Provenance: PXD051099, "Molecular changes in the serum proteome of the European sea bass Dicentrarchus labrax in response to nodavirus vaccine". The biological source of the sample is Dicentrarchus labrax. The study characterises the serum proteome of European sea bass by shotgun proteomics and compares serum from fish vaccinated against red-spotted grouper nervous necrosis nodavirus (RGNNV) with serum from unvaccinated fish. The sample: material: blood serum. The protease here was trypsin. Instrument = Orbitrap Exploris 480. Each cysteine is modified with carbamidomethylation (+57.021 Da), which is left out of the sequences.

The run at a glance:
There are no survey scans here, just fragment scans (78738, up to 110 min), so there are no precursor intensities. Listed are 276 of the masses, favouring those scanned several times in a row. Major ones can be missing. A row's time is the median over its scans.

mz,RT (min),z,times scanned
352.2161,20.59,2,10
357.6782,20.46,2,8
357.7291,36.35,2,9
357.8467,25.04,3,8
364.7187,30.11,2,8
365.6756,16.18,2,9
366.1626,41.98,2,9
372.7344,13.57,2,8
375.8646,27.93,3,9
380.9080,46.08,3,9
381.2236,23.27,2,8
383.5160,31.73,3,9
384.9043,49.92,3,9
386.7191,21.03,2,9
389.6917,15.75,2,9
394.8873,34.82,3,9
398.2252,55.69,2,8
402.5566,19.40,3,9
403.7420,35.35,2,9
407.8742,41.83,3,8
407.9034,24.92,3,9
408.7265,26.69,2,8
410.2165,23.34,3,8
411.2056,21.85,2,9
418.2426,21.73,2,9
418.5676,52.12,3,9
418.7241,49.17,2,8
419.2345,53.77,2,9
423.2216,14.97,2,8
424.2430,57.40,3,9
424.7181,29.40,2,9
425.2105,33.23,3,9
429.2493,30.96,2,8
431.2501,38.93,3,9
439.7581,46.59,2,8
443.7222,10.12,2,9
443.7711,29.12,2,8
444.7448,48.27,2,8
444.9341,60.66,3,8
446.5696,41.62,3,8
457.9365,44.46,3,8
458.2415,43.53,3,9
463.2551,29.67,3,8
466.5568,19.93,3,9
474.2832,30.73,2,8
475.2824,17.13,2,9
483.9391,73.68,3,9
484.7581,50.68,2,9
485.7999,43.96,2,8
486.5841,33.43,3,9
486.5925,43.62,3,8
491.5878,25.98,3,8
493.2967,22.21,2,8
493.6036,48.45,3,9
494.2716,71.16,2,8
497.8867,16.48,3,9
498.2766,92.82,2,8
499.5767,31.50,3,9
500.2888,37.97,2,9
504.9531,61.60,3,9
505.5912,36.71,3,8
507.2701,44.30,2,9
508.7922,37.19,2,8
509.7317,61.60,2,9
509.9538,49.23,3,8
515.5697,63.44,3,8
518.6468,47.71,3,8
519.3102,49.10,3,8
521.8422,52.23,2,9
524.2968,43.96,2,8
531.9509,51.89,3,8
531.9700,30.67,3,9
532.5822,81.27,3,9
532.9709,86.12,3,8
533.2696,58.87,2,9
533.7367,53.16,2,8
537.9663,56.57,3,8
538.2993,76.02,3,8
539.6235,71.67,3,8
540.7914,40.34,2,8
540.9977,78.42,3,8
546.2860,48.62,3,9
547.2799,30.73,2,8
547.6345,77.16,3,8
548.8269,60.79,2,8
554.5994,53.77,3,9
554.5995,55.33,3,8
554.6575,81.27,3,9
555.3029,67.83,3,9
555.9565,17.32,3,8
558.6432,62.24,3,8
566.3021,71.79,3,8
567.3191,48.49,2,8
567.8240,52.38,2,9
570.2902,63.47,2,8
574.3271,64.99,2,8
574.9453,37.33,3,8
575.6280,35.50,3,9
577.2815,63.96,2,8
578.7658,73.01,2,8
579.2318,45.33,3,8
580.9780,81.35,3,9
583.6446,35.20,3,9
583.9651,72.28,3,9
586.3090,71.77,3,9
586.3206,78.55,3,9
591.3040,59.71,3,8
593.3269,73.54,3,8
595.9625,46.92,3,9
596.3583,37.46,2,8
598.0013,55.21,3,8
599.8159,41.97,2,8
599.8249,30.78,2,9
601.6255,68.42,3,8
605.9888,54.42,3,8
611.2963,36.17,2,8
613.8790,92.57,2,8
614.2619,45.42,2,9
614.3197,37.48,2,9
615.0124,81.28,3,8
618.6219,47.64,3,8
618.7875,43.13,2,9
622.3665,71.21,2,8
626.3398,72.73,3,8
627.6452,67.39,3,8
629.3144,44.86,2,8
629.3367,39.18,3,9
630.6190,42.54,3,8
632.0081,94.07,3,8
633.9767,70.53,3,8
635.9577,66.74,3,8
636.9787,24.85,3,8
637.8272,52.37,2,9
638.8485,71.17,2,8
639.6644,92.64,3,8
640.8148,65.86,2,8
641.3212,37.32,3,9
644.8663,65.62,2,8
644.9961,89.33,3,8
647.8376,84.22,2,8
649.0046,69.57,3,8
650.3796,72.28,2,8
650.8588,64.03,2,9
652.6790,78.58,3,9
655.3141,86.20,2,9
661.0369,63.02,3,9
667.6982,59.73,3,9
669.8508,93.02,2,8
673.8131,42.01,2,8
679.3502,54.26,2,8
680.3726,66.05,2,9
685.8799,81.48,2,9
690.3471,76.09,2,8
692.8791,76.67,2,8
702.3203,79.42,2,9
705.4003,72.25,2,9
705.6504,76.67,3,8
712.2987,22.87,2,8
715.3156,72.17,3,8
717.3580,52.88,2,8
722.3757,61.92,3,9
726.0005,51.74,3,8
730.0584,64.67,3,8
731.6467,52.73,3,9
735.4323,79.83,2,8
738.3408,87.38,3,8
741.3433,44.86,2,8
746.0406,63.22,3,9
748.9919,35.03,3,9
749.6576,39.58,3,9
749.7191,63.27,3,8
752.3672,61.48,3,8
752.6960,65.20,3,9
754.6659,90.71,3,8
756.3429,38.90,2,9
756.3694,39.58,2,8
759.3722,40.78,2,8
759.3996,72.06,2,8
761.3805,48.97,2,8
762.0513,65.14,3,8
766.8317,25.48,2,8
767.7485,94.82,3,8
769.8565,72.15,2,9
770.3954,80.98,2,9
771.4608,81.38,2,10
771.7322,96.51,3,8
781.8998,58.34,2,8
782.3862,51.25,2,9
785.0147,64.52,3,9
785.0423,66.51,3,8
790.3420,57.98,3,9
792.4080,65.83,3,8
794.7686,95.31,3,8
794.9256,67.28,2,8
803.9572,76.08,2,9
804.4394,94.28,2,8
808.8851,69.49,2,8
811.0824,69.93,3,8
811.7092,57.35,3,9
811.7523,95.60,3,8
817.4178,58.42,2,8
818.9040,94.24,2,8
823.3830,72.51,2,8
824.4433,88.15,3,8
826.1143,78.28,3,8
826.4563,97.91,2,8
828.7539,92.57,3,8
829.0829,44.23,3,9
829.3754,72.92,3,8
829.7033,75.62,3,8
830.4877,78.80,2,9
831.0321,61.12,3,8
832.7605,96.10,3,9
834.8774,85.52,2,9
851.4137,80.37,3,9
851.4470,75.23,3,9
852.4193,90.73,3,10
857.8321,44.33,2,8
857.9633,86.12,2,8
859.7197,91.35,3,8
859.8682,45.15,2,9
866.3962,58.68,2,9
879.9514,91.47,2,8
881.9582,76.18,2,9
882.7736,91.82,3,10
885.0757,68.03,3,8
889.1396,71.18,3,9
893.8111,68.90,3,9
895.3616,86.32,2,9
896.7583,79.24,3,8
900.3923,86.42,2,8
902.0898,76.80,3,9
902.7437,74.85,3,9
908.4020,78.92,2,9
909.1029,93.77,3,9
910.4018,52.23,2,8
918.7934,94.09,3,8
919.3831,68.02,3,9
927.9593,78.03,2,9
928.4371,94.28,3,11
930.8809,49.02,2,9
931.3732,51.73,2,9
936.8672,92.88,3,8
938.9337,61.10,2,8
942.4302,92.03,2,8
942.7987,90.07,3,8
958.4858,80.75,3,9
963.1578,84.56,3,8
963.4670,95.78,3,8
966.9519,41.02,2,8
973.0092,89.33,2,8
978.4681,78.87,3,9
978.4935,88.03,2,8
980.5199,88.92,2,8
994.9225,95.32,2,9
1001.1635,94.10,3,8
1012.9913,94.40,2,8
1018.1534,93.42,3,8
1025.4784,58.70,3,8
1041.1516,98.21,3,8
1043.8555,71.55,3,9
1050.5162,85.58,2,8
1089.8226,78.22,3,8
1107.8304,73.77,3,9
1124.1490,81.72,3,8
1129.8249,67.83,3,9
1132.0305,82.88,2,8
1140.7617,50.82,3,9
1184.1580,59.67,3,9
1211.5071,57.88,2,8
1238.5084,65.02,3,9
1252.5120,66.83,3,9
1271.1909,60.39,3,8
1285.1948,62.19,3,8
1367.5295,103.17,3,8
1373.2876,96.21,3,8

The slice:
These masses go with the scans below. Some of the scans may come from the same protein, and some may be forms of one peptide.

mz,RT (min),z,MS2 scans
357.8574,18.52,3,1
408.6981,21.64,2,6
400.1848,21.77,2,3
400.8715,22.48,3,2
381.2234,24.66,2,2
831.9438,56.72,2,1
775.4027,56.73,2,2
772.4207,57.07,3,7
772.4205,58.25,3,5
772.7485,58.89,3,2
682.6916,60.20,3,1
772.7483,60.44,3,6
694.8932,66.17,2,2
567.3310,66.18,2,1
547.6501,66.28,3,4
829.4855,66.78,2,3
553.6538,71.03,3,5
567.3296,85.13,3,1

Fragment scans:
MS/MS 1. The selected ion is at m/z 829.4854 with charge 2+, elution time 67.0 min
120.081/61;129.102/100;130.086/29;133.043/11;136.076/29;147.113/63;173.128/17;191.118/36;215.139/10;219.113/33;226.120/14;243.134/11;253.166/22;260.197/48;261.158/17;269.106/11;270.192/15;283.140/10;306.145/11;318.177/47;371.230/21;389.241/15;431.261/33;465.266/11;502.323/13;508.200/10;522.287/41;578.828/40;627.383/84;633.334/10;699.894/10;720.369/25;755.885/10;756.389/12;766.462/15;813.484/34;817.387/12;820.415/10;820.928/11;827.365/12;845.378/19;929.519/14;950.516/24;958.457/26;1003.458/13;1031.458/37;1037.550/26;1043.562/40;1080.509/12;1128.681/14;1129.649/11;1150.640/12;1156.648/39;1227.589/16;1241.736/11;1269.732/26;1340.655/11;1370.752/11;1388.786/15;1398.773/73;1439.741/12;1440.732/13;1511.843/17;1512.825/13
Top candidate: LRPASQLYNIIEIK
Certainty: 0.99
From: Alpha-2-macroglobulin (LOC127362165, A0A8P4G730)
Peak labels: y1 = 147.113, y2 = 260.197, y3 = 389.241, y4 = 502.323, y12 = 1388.786, b2 = 270.192, b7 = 766.462, b8 = 929.519, b8++ = 465.266, b9 = 1043.562, b9++ = 522.287, b10 = 1156.648, b10++ = 578.828, b11 = 1269.732, b12 = 1398.773, b12++ = 699.894, b13 = 1511.843, y1-H2O = 129.102, y1-NH3 = 130.086, y3-H2O = 371.230, b2-NH3 = 253.166, a11 = 1241.736, imm(Y) = 136.076

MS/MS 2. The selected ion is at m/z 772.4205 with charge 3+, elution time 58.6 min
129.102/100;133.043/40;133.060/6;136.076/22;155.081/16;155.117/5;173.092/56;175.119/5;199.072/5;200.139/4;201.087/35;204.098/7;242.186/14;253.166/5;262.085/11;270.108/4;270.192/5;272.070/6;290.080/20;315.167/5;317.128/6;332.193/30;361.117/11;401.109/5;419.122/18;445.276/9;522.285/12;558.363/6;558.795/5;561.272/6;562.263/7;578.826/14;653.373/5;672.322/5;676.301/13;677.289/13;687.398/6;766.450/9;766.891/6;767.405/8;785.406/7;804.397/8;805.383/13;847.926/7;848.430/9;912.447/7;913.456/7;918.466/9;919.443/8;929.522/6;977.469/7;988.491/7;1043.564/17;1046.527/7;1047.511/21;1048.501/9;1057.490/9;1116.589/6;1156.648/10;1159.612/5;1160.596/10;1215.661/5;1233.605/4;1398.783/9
Compared with scan 1, the neutral mass is about 657.28 Da heavier. The peaks in common include that scan's b2, b7, b8, b9, b9++, b10, b10++ and b12. Moved by the same mass: that scan's y1 to 804.397 (y7 here), y3 to 1046.527 (y9 here), y4 to 1159.612 (y10 here).
Top candidate: LRPASQLYNIIEIKDANSNR
Certainty: 0.99
From: Alpha-2-macroglobulin (LOC127362165, A0A8P4G730)
Peak labels: y1 = 175.119, y5 = 561.272, y6 = 676.301, y7 = 804.397, y9 = 1046.527, y10 = 1159.612, b2 = 270.192, b6 = 653.373, b7 = 766.450, b8 = 929.522, b9 = 1043.564, b9++ = 522.285, b10 = 1156.648, b10++ = 578.826, b12 = 1398.783, y13-NH3++ = 766.891, b2-NH3 = 253.166, int(KDA) = 315.167, imm(Y) = 136.076
Probably mixed in: AECEEYCGVVKDDAELLKAN/3 at m/z 771.68, with y1 = 133.060, b2 = 201.087, y2 = 204.098, y3 = 332.193, b3 = 361.117, y4 = 445.276, y5 = 558.363, y9 = 988.491, y10 = 1116.589, y11 = 1215.661

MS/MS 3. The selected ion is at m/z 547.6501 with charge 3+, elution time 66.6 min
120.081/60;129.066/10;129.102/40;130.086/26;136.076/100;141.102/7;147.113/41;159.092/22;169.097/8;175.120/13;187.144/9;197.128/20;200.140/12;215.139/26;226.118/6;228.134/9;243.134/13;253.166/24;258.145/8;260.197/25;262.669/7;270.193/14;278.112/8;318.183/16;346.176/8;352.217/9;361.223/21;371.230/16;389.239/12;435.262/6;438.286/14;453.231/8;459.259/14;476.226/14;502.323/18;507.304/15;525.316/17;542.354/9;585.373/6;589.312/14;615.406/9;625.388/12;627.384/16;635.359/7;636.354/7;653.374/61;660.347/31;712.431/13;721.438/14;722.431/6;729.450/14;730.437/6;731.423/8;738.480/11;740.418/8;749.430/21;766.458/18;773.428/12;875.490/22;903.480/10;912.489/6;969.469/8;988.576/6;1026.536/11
Top candidate: unidentified

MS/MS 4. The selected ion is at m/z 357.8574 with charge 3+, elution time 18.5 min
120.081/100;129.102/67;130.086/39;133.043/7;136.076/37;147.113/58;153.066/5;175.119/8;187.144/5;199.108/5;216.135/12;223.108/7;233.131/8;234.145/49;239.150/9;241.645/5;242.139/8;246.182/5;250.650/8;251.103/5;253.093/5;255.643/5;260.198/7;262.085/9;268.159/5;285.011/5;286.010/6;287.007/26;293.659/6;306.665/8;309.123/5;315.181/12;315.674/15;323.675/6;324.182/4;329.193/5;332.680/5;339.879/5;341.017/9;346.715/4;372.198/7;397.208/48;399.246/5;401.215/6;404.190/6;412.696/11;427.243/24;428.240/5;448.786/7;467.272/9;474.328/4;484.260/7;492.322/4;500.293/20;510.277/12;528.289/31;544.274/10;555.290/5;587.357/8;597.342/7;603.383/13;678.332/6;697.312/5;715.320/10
Top candidate: VRGNTFYSK
Certainty: 0.99
From: Alpha-2-macroglobulin (LOC127362165, A0A8P4G730)
Peak labels: y1 = 147.113, y2 = 234.145, y3 = 397.208, y3++ = 199.108, y4 = 544.274, b4 = 427.243, b5 = 528.289, y1-H2O = 129.102, y1-NH3 = 130.086, y2-H2O = 216.135, b2-NH3 = 239.150, b2-NH3++ = 120.081, b5-H2O = 510.277, b5-H2O++ = 255.643, a4 = 399.246, a5 = 500.293, int(YS-CO) = 223.108, int(YS) = 251.103, imm(Y) = 136.076

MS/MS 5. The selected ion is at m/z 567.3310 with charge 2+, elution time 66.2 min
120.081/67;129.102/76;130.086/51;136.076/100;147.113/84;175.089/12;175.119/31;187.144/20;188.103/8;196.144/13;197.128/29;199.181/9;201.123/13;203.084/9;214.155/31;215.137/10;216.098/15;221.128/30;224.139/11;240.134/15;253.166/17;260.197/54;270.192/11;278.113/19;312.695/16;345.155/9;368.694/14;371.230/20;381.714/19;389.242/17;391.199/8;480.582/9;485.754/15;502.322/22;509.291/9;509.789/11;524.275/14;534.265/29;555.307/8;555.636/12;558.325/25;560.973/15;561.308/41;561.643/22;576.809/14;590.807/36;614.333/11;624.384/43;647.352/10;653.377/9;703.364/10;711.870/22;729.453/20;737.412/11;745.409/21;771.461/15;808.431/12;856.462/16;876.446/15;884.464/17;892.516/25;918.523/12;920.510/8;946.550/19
Against scan 1, the neutral mass is about 524.31 Da lighter. Shared peaks include scan 1's y1, y2, y3 and y4.
Top candidate: QLYNIIEIK
Certainty: 0.99
From: Alpha-2-macroglobulin (LOC127362165, A0A8P4G730)
Peak labels: y1 = 147.113, y2 = 260.197, y3 = 389.242, y4 = 502.322, y6 = 729.453, y7 = 892.516, y1-H2O = 129.102, y1-NH3 = 130.086, y3-H2O = 371.230, b2-H2O = 224.139, b5-H2O = 614.333, b7-H2O = 856.462, a2 = 214.155, precursor-H2O++ = 558.325, int(LYN) = 391.199, imm(Y) = 136.076

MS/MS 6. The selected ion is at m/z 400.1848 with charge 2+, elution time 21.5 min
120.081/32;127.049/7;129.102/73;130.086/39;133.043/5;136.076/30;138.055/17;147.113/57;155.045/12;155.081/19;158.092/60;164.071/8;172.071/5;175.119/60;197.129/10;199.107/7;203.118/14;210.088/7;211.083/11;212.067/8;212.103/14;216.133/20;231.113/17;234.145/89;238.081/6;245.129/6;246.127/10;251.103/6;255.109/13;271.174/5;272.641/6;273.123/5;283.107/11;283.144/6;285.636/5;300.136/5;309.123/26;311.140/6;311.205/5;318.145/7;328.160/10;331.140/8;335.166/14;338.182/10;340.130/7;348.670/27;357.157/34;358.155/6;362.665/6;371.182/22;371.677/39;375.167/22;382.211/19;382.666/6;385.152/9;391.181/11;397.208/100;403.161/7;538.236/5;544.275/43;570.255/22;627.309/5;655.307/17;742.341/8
Compared with scan 4, this peptide measures about 272.20 Da lighter. Shared peaks include scan 4's y1, y2, y3 and y4. Shifted by that mass: scan 4's b4 to 155.045 (b2 here).
Top candidate: GN[Ammonia-loss]TFYSK
Certainty: 0.70
From: Alpha-2-macroglobulin (LOC127362165, A0A8P4G730), if the peptide is right
Peak labels: y1 = 147.113, y2 = 234.145, y3 = 397.208, y4 = 544.275, y4++ = 272.641, y6 = 742.341, y6++ = 371.677, b2 = 155.045, b4 = 403.161, y1-H2O = 129.102, y1-NH3 = 130.086, y2-H2O = 216.133, y5-H2O = 627.309, y6-H2O++ = 362.665, b3-H2O = 238.081, b4-H2O = 385.152, a2 = 127.049, a4 = 375.167, precursor-H2O++ = 391.181, int(YS) = 251.103, int(FY-CO) = 283.144, int(FY) = 311.140, imm(F) = 120.081, imm(Y) = 136.076

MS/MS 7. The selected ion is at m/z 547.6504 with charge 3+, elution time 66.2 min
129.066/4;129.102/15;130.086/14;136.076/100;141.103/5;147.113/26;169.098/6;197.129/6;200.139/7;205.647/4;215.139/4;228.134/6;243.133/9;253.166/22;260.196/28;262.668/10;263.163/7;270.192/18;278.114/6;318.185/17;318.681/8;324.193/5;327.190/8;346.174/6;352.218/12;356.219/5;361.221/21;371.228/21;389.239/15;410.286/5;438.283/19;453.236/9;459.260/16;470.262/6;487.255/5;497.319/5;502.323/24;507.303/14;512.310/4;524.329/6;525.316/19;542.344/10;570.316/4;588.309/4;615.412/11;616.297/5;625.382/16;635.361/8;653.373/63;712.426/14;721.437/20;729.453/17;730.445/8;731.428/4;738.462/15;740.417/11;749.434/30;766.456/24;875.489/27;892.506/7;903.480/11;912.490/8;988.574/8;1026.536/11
Against scan 1, the neutral mass is about 17.03 Da lighter. The peaks in common include that scan's b2, b7, y1, y2, y3 and y4. Moved by the same mass, divided by the ion's charge: scan 1's b9 to 1026.536, b10++ to 570.316.
Top candidate: LRPASQLYN[Ammonia-loss]IIEIK
Certainty: 0.50
From: Alpha-2-macroglobulin (LOC127362165, A0A8P4G730), if the peptide is right
Peak labels: y1 = 147.113, y2 = 260.196, y3 = 389.239, y4 = 502.323, y5 = 615.412, y6 = 712.426, y7 = 875.489, y8 = 988.574, b2 = 270.192, b4 = 438.283, b5 = 525.316, b5++ = 263.163, b6 = 653.373, b6++ = 327.190, b7 = 766.456, b9 = 1026.536, b10++ = 570.316, y1-H2O = 129.102, y1-NH3 = 130.086, y3-H2O = 371.228, b2-NH3 = 253.166, b5-H2O = 507.303, b6-H2O = 635.361, b6-H2O++ = 318.185, b6-NH3++ = 318.681, b7-NH3 = 749.434, b8-NH3 = 912.490, a4 = 410.286, a5 = 497.319, a6 = 625.382, a7 = 738.462, int(PA-CO) = 141.103, int(PA) = 169.098, int(IE-CO) = 215.139, int(IE) = 243.133, int(N[Ammonia-loss]II) = 324.193, int(IIE) = 356.219, int(N[Ammonia-loss]IIE) = 453.236, int(LYN[Ammonia-loss]I) = 487.255, imm(Y) = 136.076

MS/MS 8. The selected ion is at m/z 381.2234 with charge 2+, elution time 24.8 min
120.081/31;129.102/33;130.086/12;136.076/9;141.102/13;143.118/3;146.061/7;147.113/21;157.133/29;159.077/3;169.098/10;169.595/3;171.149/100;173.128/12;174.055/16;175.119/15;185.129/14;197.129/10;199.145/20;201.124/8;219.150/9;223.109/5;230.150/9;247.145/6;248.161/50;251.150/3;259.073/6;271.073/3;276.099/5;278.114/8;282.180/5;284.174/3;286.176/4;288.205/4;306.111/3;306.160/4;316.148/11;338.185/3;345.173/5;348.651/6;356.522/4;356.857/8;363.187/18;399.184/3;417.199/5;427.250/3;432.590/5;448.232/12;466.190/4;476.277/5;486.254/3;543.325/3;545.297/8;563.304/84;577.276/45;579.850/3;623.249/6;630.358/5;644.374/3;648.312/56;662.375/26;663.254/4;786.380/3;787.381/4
Top candidate: VVSLDTK
Certainty: 0.99
From: Alpha-2-macroglobulin (LOC127362165, A0A8P4G730)
Peak labels: y1 = 147.113, y2 = 248.161, y3 = 363.187, y4 = 476.277, y5 = 563.304, y6 = 662.375, b2 = 199.145, b3 = 286.176, y1-H2O = 129.102, y1-NH3 = 130.086, y2-H2O = 230.150, y3-H2O = 345.173, y5-H2O = 545.297, a2 = 171.149, int(SL-CO) = 173.128, int(SL) = 201.124, int(SLDT) = 417.199

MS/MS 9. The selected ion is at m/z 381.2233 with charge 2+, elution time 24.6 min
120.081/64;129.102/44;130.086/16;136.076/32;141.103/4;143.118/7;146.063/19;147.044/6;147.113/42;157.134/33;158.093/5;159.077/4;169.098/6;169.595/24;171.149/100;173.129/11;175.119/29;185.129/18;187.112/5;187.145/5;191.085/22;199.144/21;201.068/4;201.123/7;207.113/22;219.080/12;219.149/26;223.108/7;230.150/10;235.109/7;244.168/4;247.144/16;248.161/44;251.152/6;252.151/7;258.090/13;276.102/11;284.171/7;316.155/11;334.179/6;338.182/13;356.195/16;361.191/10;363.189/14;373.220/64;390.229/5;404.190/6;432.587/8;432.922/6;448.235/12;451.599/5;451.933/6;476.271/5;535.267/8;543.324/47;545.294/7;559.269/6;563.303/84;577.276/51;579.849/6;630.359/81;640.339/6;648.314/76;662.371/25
Same precursor as scan 8 and at about the same time. Shared peaks include that scan's b2, y1, y2, y3, y4, y5 and y6.
Top candidate: VVSLDTK
Certainty: 0.99
From: Alpha-2-macroglobulin (LOC127362165, A0A8P4G730)
Peak labels: y1 = 147.113, y2 = 248.161, y3 = 363.189, y4 = 476.271, y5 = 563.303, y6 = 662.371, b2 = 199.144, y1-H2O = 129.102, y1-NH3 = 130.086, y2-H2O = 230.150, y5-H2O = 545.294, a2 = 171.149

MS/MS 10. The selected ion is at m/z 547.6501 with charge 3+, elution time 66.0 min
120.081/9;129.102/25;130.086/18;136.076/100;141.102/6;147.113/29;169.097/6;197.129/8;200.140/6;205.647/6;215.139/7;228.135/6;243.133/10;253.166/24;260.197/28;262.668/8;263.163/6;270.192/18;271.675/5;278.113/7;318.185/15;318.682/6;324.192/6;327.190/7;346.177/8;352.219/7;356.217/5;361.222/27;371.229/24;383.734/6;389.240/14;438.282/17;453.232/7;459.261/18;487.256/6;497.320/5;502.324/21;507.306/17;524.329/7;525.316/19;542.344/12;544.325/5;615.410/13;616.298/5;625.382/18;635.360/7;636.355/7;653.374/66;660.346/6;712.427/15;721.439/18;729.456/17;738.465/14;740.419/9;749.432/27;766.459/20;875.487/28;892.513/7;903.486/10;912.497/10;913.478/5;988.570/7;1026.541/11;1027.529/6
Compared with scan 1, this peptide measures about 17.03 Da lighter. The peaks in common include scan 1's b2, b7, y1, y2, y3 and y4. Shifted by that mass: that scan's b9 to 1026.541.
Top candidate: LRPASQLYN[Ammonia-loss]IIEIK
Certainty: 0.60
From: Alpha-2-macroglobulin (LOC127362165, A0A8P4G730), if the peptide is right
Peak labels: y1 = 147.113, y2 = 260.197, y3 = 389.240, y4 = 502.324, y5 = 615.410, y6 = 712.427, y7 = 875.487, y8 = 988.570, b2 = 270.192, b4 = 438.282, b5 = 525.316, b5++ = 263.163, b6 = 653.374, b6++ = 327.190, b7 = 766.459, b7++ = 383.734, b9 = 1026.541, y1-H2O = 129.102, y1-NH3 = 130.086, y3-H2O = 371.229, b2-NH3 = 253.166, b5-H2O = 507.306, b6-H2O = 635.360, b6-H2O++ = 318.185, b7-NH3 = 749.432, b8-NH3 = 912.497, a5 = 497.320, a6 = 625.382, a7 = 738.465, int(PA-CO) = 141.102, int(PA) = 169.097, int(IE-CO) = 215.139, int(IE) = 243.133, int(N[Ammonia-loss]II) = 324.192, int(IIE) = 356.217, int(N[Ammonia-loss]IIE) = 453.232, int(LYN[Ammonia-loss]I) = 487.256, imm(Y) = 136.076

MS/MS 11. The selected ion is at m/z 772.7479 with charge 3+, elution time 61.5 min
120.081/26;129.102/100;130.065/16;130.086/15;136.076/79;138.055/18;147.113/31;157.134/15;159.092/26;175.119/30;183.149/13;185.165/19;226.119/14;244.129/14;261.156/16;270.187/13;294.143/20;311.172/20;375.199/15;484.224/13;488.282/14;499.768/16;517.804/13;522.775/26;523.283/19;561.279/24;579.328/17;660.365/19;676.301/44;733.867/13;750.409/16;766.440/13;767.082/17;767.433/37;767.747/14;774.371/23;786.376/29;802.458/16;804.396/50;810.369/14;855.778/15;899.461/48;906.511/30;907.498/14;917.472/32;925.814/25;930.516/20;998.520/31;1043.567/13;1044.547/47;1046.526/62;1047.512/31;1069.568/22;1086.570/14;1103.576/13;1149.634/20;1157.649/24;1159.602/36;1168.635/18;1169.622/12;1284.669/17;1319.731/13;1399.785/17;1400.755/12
Compared with scan 2, this peptide measures about 0.98 Da heavier. The peaks in common include that scan's b2, y1, y5, y6, y7, y9 and y10. Shifted by that mass, divided by the ion's charge: scan 2's b7 to 767.433, b8 to 930.516, b9 to 1044.547, b9++ to 522.775, b10 to 1157.649.
Top candidate: LRPASQ[Deamidated]LYNIIEIKDANSNR
Certainty: 0.85
From: Alpha-2-macroglobulin (LOC127362165, A0A8P4G730)
Peak labels: y1 = 175.119, y5 = 561.279, y6 = 676.301, y7 = 804.396, y8 = 917.472, y9 = 1046.526, y10 = 1159.602, b2 = 270.187, b7 = 767.433, b8 = 930.516, b9 = 1044.547, b9++ = 522.775, b10 = 1157.649, b10++ = 579.328, b12 = 1399.785, y7-H2O = 786.376, y8-H2O = 899.461, b7-NH3 = 750.409, precursor-NH3+++ = 767.082, int(KD) = 244.129, imm(Y) = 136.076

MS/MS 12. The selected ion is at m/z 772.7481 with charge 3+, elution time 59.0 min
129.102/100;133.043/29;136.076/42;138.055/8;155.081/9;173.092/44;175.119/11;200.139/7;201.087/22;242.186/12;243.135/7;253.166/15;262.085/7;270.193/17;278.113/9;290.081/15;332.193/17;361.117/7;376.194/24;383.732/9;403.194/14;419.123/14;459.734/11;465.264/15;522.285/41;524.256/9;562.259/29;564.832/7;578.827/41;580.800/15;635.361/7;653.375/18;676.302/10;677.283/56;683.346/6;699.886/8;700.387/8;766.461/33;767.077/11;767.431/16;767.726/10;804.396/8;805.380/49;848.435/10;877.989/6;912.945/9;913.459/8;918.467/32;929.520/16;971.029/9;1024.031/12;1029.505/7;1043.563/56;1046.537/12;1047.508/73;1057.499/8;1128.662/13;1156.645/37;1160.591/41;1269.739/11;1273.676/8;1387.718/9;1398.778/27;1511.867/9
Against scan 2, this peptide measures about 0.98 Da heavier. The peaks in common include scan 2's b7, b8, b9, b9++, b10, b10++, b12 and y1. Moved by the same mass: scan 2's y5 to 562.259, y6 to 677.283, y7 to 805.380, y9 to 1047.508, y10 to 1160.591.
Top candidate: LRPASQLYNIIEIKDAN[Deamidated]SNR
Certainty: 0.98
From: Alpha-2-macroglobulin (LOC127362165, A0A8P4G730)
Peak labels: y1 = 175.119, y3 = 376.194, y5 = 562.259, y6 = 677.283, y7 = 805.380, y7++ = 403.194, y8 = 918.467, y8++ = 459.734, y9 = 1047.508, y9++ = 524.256, y10 = 1160.591, y10++ = 580.800, y11 = 1273.676, y12 = 1387.718, y18++ = 1024.031, b2 = 270.193, b6 = 653.375, b7 = 766.461, b7++ = 383.732, b8 = 929.520, b8++ = 465.264, b9 = 1043.563, b9++ = 522.285, b10 = 1156.645, b10++ = 578.827, b11 = 1269.739, b12 = 1398.778, b12++ = 699.886, b13 = 1511.867, b15++ = 877.989, b17++ = 971.029, y9-H2O = 1029.505, b2-NH3 = 253.166, precursor-NH3+++ = 767.077, int(IK) = 242.186, int(IE) = 243.135, int(YN) = 278.113, imm(Y) = 136.076, b12++ isotope = 700.387

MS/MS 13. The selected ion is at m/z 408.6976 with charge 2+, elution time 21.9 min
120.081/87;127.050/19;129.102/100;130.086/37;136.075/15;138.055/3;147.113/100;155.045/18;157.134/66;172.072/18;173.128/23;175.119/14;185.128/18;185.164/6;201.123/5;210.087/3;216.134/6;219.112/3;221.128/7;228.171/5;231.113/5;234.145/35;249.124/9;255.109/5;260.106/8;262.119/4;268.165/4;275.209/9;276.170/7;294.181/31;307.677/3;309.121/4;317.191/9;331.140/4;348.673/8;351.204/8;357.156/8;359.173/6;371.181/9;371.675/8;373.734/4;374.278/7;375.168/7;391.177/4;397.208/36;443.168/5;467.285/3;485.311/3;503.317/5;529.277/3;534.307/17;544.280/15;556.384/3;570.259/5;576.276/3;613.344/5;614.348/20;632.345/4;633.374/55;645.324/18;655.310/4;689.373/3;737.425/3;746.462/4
Compared with scan 4, this peptide measures about 255.17 Da lighter. Recurring here: that scan's y1, y2, y3 and y4. Shifted by that mass: that scan's b4 to 172.072 (b2 here).
Top candidate: GNTFYSK
Certainty: 0.99
From: Alpha-2-macroglobulin (LOC127362165, A0A8P4G730)
Peak labels: y1 = 147.113, y2 = 234.145, y3 = 397.208, y4 = 544.280, y5 = 645.324, b2 = 172.072, y1-H2O = 129.102, y1-NH3 = 130.086, y2-H2O = 216.134, y6-H2O++ = 371.181, y6-NH3++ = 371.675, b2-NH3 = 155.045, b3-H2O = 255.109, int(TF-CO) = 221.128, int(TF-H2O) = 231.113, int(TF) = 249.124, imm(F) = 120.081, imm(Y) = 136.075

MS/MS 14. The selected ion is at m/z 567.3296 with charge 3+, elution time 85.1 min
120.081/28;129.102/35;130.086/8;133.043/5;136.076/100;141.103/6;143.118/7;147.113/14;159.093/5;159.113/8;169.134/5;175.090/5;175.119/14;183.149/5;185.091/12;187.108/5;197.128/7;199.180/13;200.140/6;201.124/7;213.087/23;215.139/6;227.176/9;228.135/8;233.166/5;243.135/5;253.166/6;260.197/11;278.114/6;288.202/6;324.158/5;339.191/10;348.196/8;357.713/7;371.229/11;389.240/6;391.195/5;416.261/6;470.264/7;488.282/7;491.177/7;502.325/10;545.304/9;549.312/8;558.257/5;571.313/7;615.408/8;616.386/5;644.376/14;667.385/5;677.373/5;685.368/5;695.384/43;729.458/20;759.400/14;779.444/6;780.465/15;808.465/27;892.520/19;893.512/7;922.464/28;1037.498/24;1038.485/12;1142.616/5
Top candidate: [Acetyl]-LRPASQLYNIIEIK
Certainty: 0.40
From: Alpha-2-macroglobulin (LOC127362165, A0A8P4G730), if the peptide is right
Peak labels: y1 = 147.113, y2 = 260.197, y3 = 389.240, y4 = 502.325, y5 = 615.408, y6 = 729.458, y7 = 892.520, b6 = 695.384, b6++ = 348.196, b7 = 808.465, y1-H2O = 129.102, y1-NH3 = 130.086, y3-H2O = 371.229, b5-H2O = 549.312, b6-H2O = 677.373, b6-H2O++ = 339.191, a6 = 667.385, int(II-CO) = 199.180, int(NI-CO) = 200.140, int(IE-CO) = 215.139, int(II) = 227.176, int(NI) = 228.135, int(IE) = 243.135, int(YN) = 278.114, int(LYN) = 391.195, int(NIIE) = 470.264, imm(Y) = 136.076

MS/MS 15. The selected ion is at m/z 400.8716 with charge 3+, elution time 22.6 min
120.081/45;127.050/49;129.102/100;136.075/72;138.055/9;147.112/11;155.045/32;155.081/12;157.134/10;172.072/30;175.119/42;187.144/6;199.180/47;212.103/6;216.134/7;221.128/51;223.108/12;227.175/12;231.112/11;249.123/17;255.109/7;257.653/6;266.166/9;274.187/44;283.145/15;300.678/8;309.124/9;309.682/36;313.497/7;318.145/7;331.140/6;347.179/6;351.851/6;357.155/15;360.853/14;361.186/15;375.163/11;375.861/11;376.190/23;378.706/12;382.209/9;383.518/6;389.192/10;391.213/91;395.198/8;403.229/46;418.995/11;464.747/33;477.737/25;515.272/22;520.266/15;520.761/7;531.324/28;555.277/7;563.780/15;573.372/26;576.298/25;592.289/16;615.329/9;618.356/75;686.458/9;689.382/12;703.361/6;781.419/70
Relative to scan 13, the neutral mass is about 384.21 Da heavier. Shared peaks include scan 13's b2. Shifted by that mass: that scan's y1 to 531.324 (y4 here), y2 to 618.356 (y5 here), y3 to 781.419 (y6 here).
Top candidate: GNTFYSKEVR
Certainty: 0.99
From: Alpha-2-macroglobulin (LOC127362165, A0A8P4G730)
Peak labels: y1 = 175.119, y2 = 274.187, y3 = 403.229, y4 = 531.324, y4++ = 266.166, y5 = 618.356, y5++ = 309.682, y6 = 781.419, y6++ = 391.213, y7++ = 464.747, y8++ = 515.272, b2 = 172.072, y4-NH3++ = 257.653, y5-H2O++ = 300.678, y6-H2O++ = 382.209, y9-NH3++ = 563.780, b2-NH3 = 155.045, b3-H2O = 255.109, precursor-NH3+++ = 395.198, int(SK) = 216.134, int(TF-CO) = 221.128, int(TF-H2O) = 231.112, int(TF) = 249.123, imm(F) = 120.081, imm(Y) = 136.075

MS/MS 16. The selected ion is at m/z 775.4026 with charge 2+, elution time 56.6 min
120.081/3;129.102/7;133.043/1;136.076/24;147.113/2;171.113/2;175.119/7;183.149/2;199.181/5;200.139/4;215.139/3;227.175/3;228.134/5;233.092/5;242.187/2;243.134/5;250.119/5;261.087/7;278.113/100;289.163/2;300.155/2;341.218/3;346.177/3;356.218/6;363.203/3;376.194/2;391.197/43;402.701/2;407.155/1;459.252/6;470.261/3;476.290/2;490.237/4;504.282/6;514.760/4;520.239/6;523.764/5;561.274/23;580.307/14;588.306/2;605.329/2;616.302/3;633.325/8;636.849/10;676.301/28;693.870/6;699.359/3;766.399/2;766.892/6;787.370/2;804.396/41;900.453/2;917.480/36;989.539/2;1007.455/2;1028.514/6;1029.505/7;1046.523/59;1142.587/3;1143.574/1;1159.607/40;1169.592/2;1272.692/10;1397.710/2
Compared with scan 2, the neutral mass is about 765.45 Da lighter. Recurring here: that scan's y1, y5, y6, y7, y9 and y10. Moved by the same mass: scan 2's b9 to 278.113 (b2 here), b10 to 391.197 (b3 here), b12 to 633.325 (b5 here).
Top candidate: YNIIEIKDANSNR
Certainty: 0.99
From: Alpha-2-macroglobulin (LOC127362165, A0A8P4G730)
Peak labels: y1 = 175.119, y2 = 289.163, y3 = 376.194, y4 = 490.237, y5 = 561.274, y6 = 676.301, y7 = 804.396, y7++ = 402.701, y8 = 917.480, y9 = 1046.523, y9++ = 523.764, y10 = 1159.607, y10++ = 580.307, y11 = 1272.692, y11++ = 636.849, y12++ = 693.870, b2 = 278.113, b3 = 391.197, b4 = 504.282, b5 = 633.325, b8 = 989.539, y7-NH3 = 787.370, y8-NH3 = 900.453, y9-H2O = 1028.514, y9-NH3 = 1029.505, y9-H2O++ = 514.760, y10-NH3 = 1142.587, b2-NH3 = 261.087, b5-NH3 = 616.302, a2 = 250.119, a3 = 363.203, a4 = 476.290, a5 = 605.329, precursor-H2O++ = 766.399, precursor-NH3++ = 766.892, int(II-CO) = 199.181, int(NI-CO) = 200.139, int(IE-CO) = 215.139, int(II) = 227.175, int(NI) = 228.134, int(IK) = 242.187, int(IE) = 243.134, int(NII) = 341.218, int(IIE) = 356.218, int(NIIE) = 470.261, imm(Y) = 136.076

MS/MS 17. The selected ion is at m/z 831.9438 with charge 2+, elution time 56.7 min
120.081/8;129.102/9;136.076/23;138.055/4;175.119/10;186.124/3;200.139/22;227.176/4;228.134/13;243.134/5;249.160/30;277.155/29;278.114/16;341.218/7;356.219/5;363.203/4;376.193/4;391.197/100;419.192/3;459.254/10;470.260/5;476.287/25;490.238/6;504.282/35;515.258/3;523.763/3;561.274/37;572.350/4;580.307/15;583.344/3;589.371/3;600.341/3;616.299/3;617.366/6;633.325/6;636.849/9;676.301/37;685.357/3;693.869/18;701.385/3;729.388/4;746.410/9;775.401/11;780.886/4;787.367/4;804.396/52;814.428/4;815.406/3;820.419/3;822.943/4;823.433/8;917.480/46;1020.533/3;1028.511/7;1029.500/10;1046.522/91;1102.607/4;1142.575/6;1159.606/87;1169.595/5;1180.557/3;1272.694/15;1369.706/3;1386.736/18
Relative to scan 16, this peptide measures about 113.08 Da heavier. Shared peaks include scan 16's y8, y9, y9++, y10, y10++, y11, y11++ and y12++. Shifted by that mass: scan 16's b2 to 391.197 (b3 here), b3 to 504.282 (b4 here), b4 to 617.366 (b5 here), b5 to 746.410 (b6 here), b8 to 1102.607 (b9 here).
Top candidate: LYNIIEIKDANSNR
Certainty: 0.99
From: Alpha-2-macroglobulin (LOC127362165, A0A8P4G730)
Peak labels: y1 = 175.119, y3 = 376.193, y4 = 490.238, y5 = 561.274, y6 = 676.301, y7 = 804.396, y8 = 917.480, y9 = 1046.522, y9++ = 523.763, y10 = 1159.606, y10++ = 580.307, y11 = 1272.694, y11++ = 636.849, y12 = 1386.736, y12++ = 693.869, y13++ = 775.401, b2 = 277.155, b3 = 391.197, b4 = 504.282, b5 = 617.366, b6 = 746.410, b9 = 1102.607, y7-NH3 = 787.367, y9-H2O = 1028.511, y9-NH3 = 1029.500, y10-NH3 = 1142.575, y12-NH3 = 1369.706, y12-NH3++ = 685.357, b5-NH3 = 600.341, b6-NH3 = 729.388, a2 = 249.160, a3 = 363.203, a4 = 476.287, a5 = 589.371, precursor-H2O++ = 822.943, precursor-NH3++ = 823.433, int(NI-CO) = 200.139, int(II) = 227.176, int(NI) = 228.134, int(IE) = 243.134, int(YN) = 278.114, int(NII) = 341.218, int(IIE) = 356.219, int(NIIE) = 470.260, imm(Y) = 136.076

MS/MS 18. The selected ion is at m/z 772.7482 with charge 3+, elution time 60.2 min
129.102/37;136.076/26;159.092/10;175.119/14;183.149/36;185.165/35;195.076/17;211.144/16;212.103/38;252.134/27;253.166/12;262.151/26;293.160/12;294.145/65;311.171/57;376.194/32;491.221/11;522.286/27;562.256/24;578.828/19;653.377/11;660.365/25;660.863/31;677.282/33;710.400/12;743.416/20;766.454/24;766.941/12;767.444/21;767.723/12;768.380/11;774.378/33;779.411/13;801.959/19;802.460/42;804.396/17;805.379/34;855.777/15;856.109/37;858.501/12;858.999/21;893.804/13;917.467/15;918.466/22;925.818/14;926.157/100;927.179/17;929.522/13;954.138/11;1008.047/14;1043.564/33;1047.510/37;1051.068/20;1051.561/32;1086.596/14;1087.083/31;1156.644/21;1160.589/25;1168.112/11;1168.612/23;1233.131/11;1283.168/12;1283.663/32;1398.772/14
The same precursor as scan 12. Shared peaks include scan 12's y1, y3, y5, y6, y7, y8, y9 and y10.
Top candidate: LRPASQLYNIIEIKDAN[Deamidated]SNR
Certainty: 0.90
Also possible: LRPASQLYNIIEIKDANSN[Deamidated]R (0.05)
From: Alpha-2-macroglobulin (LOC127362165, A0A8P4G730)
Peak labels for the first candidate: y1 = 175.119, y3 = 376.194, y4 = 491.221, y5 = 562.256, y6 = 677.282, y7 = 805.379, y8 = 918.466, y9 = 1047.510, y10 = 1160.589, b6 = 653.377, b7 = 766.454, b8 = 929.522, b9 = 1043.564, b9++ = 522.286, b10 = 1156.644, b10++ = 578.828, b12 = 1398.772, b2-NH3 = 253.166, imm(Y) = 136.076

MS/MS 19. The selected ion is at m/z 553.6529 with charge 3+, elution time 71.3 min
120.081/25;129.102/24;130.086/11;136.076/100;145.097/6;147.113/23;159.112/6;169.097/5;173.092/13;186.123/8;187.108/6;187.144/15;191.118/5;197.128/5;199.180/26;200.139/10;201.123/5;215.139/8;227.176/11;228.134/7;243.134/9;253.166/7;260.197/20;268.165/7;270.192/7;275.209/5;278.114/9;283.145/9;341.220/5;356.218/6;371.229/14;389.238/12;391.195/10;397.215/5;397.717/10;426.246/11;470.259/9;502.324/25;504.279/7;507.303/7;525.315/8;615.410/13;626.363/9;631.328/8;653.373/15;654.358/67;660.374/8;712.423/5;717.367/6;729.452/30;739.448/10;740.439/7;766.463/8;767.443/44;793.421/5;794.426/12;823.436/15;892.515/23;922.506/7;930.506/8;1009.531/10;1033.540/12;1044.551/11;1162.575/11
Compared with scan 1, the neutral mass is about 0.98 Da heavier. Shared peaks include that scan's b2, y1, y2, y3 and y4. Shifted by that mass: scan 1's b7 to 767.443, b8 to 930.506, b9 to 1044.551.
Top candidate: LRPASQ[Deamidated]LYNIIEIK
Certainty: 0.98
From: Alpha-2-macroglobulin (LOC127362165, A0A8P4G730)
Peak labels: y1 = 147.113, y2 = 260.197, y3 = 389.238, y4 = 502.324, y5 = 615.410, y6 = 729.452, y7 = 892.515, b2 = 270.192, b5 = 525.315, b6 = 654.358, b7 = 767.443, b8 = 930.506, b9 = 1044.551, y1-H2O = 129.102, y1-NH3 = 130.086, y3-H2O = 371.229, y6-NH3 = 712.423, b2-NH3 = 253.166, b5-H2O = 507.303, a6 = 626.363, a7 = 739.448, int(PA) = 169.097, int(II-CO) = 199.180, int(NI-CO) = 200.139, int(Q[Deamidated]L-CO) = 215.139, int(II) = 227.176, int(NI) = 228.134, int(Q[Deamidated]L) = 243.134, int(YN) = 278.114, int(NII) = 341.220, int(IIE) = 356.218, int(LYN) = 391.195, int(NIIE) = 470.259, int(LYNI) = 504.279, imm(Y) = 136.076

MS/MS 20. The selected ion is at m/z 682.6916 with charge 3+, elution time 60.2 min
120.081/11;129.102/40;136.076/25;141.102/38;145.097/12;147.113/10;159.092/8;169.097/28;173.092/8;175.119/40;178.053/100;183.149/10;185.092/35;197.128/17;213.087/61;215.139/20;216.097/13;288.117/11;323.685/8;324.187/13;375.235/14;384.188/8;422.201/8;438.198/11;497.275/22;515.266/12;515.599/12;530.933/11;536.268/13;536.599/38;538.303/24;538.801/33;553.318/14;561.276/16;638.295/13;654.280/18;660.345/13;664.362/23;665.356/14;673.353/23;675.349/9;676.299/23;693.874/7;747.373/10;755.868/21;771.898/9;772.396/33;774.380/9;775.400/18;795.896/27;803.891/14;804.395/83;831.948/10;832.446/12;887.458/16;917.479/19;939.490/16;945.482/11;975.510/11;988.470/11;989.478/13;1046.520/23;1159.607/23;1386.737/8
Compared with scan 2, this peptide measures about 269.19 Da lighter. Recurring here: scan 2's y1, y5, y6, y7, y9 and y10. Moved by the same mass: scan 2's b6 to 384.188 (b4 here), b7 to 497.275 (b5 here), b8 to 660.345 (b6 here), b9 to 774.380 (b7 here), b10 to 887.458 (b8 here).
Top candidate: PASQLYNIIEIKDANSNR
Certainty: 0.99
From: Alpha-2-macroglobulin (LOC127362165, A0A8P4G730)
Peak labels: y1 = 175.119, y5 = 561.276, y6 = 676.299, y7 = 804.395, y8 = 917.479, y9 = 1046.520, y10 = 1159.607, y12 = 1386.737, y12++ = 693.874, y13++ = 775.400, y14++ = 831.948, y16++ = 939.490, b2 = 169.097, b4 = 384.188, b5 = 497.275, b6 = 660.345, b7 = 774.380, b8 = 887.458, a2 = 141.102, imm(Y) = 136.076, y14++ isotope = 832.446

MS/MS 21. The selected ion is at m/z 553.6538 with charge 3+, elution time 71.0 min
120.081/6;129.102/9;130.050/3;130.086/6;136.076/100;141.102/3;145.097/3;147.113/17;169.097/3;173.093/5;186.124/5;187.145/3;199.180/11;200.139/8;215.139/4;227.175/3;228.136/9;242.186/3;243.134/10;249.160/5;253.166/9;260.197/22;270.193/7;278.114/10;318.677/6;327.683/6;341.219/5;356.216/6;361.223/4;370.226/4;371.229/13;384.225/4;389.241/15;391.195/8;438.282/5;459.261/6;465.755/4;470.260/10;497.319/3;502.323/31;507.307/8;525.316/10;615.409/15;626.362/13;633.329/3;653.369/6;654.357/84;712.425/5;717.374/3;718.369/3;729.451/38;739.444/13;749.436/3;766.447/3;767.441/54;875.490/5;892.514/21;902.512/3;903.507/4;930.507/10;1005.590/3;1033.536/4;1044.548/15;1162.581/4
Same precursor as scan 19 and at about the same time. The peaks in common include that scan's b9, y1, y2, y3, y4, y5, y6 and y7.
Top candidate: LRPASQ[Deamidated]LYNIIEIK
Certainty: 0.99
From: Alpha-2-macroglobulin (LOC127362165, A0A8P4G730)
Peak labels: y1 = 147.113, y2 = 260.197, y3 = 389.241, y4 = 502.323, y5 = 615.409, y6 = 729.451, y7 = 892.514, y8 = 1005.590, b2 = 270.193, b4 = 438.282, b5 = 525.316, b6 = 654.357, b6++ = 327.683, b7 = 767.441, b7++ = 384.225, b8 = 930.507, b8++ = 465.755, b9 = 1044.548, y1-H2O = 129.102, y1-NH3 = 130.086, y2-H2O = 242.186, y3-H2O = 371.229, y6-NH3 = 712.425, y7-NH3 = 875.490, b2-NH3 = 253.166, b5-H2O = 507.307, b6-H2O++ = 318.677, b7-H2O = 749.436, a5 = 497.319, a6 = 626.362, a7 = 739.444, a8 = 902.512, int(PA-CO) = 141.102, int(PA) = 169.097, int(II-CO) = 199.180, int(NI-CO) = 200.139, int(Q[Deamidated]L-CO) = 215.139, int(II) = 227.175, int(NI) = 228.136, int(Q[Deamidated]L) = 243.134, int(YN) = 278.114, int(NII) = 341.219, int(IIE) = 356.216, int(LYN) = 391.195, int(NIIE) = 470.260, imm(Y) = 136.076, a8 isotope = 903.507

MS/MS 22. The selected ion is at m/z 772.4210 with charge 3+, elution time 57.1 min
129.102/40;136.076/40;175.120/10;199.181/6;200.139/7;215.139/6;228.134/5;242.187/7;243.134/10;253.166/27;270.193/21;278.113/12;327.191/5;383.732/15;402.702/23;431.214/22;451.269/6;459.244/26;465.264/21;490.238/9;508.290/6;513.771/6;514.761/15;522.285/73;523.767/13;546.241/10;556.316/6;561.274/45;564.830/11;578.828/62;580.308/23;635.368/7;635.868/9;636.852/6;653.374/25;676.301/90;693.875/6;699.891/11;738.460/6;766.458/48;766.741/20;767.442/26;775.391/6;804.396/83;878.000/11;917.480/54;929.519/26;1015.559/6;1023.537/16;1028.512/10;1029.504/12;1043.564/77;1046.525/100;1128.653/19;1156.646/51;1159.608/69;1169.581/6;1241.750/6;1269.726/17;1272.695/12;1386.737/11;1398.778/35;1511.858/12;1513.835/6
Same precursor as scan 2, but 2 min earlier. Recurring here: scan 2's b10++, b12, y1, y5, y6, y7, y9 and y10.
Top candidate: LRPASQLYNIIEIKDANSNR
Certainty: 0.99
From: Alpha-2-macroglobulin (LOC127362165, A0A8P4G730)
Peak labels: y1 = 175.120, y4 = 490.238, y5 = 561.274, y6 = 676.301, y7 = 804.396, y7++ = 402.702, y8 = 917.480, y8++ = 459.244, y9 = 1046.525, y9++ = 523.767, y10 = 1159.608, y10++ = 580.308, y11 = 1272.695, y11++ = 636.852, y12 = 1386.737, y12++ = 693.875, y18++ = 1023.537, b2 = 270.193, b6 = 653.374, b6++ = 327.191, b7 = 766.458, b7++ = 383.732, b8 = 929.519, b8++ = 465.264, b9 = 1043.564, b9++ = 522.285, b10 = 1156.646, b10++ = 578.828, b11 = 1269.726, b11++ = 635.368, b12 = 1398.778, b12++ = 699.891, b13 = 1511.858, b15++ = 878.000, y9-H2O = 1028.512, y9-NH3 = 1029.504, y9-H2O++ = 514.761, b2-NH3 = 253.166, b5-NH3 = 508.290, b9-NH3++ = 513.771, a7 = 738.460, a10 = 1128.653, precursor-NH3+++ = 766.741, int(NI-CO) = 200.139, int(IE-CO) = 215.139, int(NI) = 228.134, int(IK) = 242.187, int(IE) = 243.134, int(YN) = 278.113, imm(Y) = 136.076, b11++ isotope = 635.868

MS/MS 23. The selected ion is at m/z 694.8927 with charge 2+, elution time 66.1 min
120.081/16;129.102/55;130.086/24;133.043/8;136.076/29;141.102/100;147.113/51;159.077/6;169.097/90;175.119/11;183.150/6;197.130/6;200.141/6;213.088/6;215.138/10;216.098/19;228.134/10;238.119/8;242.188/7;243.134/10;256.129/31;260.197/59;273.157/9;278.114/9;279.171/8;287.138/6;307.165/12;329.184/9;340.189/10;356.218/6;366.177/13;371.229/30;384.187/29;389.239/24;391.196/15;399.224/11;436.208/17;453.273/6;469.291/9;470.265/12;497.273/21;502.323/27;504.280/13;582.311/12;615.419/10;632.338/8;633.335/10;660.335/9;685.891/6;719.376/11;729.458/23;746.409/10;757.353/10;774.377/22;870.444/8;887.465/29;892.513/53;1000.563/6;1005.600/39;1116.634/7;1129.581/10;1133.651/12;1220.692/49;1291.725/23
Against scan 5, this peptide measures about 255.12 Da heavier. Recurring here: that scan's y1, y2, y3, y4 and y7.
Top candidate: PASQLYNIIEIK
Certainty: 0.99
From: Alpha-2-macroglobulin (LOC127362165, A0A8P4G730)
Peak labels: y1 = 147.113, y2 = 260.197, y3 = 389.239, y4 = 502.323, y7 = 892.513, y8 = 1005.600, y9 = 1133.651, y10 = 1220.692, y11 = 1291.725, b2 = 169.097, b3 = 256.129, b4 = 384.187, b5 = 497.273, b6 = 660.335, b7 = 774.377, b8 = 887.465, b10 = 1129.581, y1-H2O = 129.102, y1-NH3 = 130.086, y2-H2O = 242.188, y3-H2O = 371.229, y9-NH3 = 1116.634, b3-H2O = 238.119, b4-H2O = 366.177, b7-NH3 = 757.353, a2 = 141.102, a3 = 228.134, a6 = 632.338, precursor-H2O++ = 685.891, int(AS) = 159.077, int(IE-CO) = 215.138, int(SQ) = 216.098, int(IE) = 243.134, int(YN) = 278.114, int(SQL) = 329.184, int(IIE) = 356.218, int(LYN) = 391.196, int(LYNI) = 504.280, imm(Y) = 136.076

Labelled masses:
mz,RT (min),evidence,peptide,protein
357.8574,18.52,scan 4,VRGNTFYSK,Alpha-2-macroglobulin (A0A8P4G730)
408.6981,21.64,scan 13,GNTFYSK,Alpha-2-macroglobulin (A0A8P4G730)
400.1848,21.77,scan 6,GN[Ammonia-loss]TFYSK (uncertain),"Alpha-2-macroglobulin (A0A8P4G730), if the peptide is right"
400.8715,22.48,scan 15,GNTFYSKEVR,Alpha-2-macroglobulin (A0A8P4G730)
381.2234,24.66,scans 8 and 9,VVSLDTK,Alpha-2-macroglobulin (A0A8P4G730)
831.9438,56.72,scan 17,LYNIIEIKDANSNR,Alpha-2-macroglobulin (A0A8P4G730)
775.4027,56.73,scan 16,YNIIEIKDANSNR,Alpha-2-macroglobulin (A0A8P4G730)
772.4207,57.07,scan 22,LRPASQLYNIIEIKDANSNR,Alpha-2-macroglobulin (A0A8P4G730)
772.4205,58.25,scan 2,LRPASQLYNIIEIKDANSNR,Alpha-2-macroglobulin (A0A8P4G730)
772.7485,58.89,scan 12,LRPASQLYNIIEIKDAN[Deamidated]SNR,Alpha-2-macroglobulin (A0A8P4G730)
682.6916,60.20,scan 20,PASQLYNIIEIKDANSNR,Alpha-2-macroglobulin (A0A8P4G730)
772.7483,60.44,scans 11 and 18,LRPASQLYNIIEIKDAN[Deamidated]SNR (site uncertain),Alpha-2-macroglobulin (A0A8P4G730)
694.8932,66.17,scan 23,PASQLYNIIEIK,Alpha-2-macroglobulin (A0A8P4G730)
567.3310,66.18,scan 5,QLYNIIEIK,Alpha-2-macroglobulin (A0A8P4G730)
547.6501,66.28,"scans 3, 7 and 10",LRPASQLYN[Ammonia-loss]IIEIK (uncertain),"Alpha-2-macroglobulin (A0A8P4G730), if the peptide is right"
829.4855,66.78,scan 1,LRPASQLYNIIEIK,Alpha-2-macroglobulin (A0A8P4G730)
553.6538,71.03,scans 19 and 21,LRPASQ[Deamidated]LYNIIEIK,Alpha-2-macroglobulin (A0A8P4G730)
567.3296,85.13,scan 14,[Acetyl]-LRPASQLYNIIEIK (only a guess),"Alpha-2-macroglobulin (A0A8P4G730), if the peptide is right"

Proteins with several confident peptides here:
- Scans 1, 2, 4, 5, 8, 9, 11, 12, 13, 15, 16, 17, 18, 19, 20, 21, 22 and 23: 11 peptides of Alpha-2-macroglobulin (LOC127362165, A0A8P4G730). These scans cover residues 105-116 and 146-172 of its 1460 residues. Scans 6, 7, 10 and 14 may belong here too.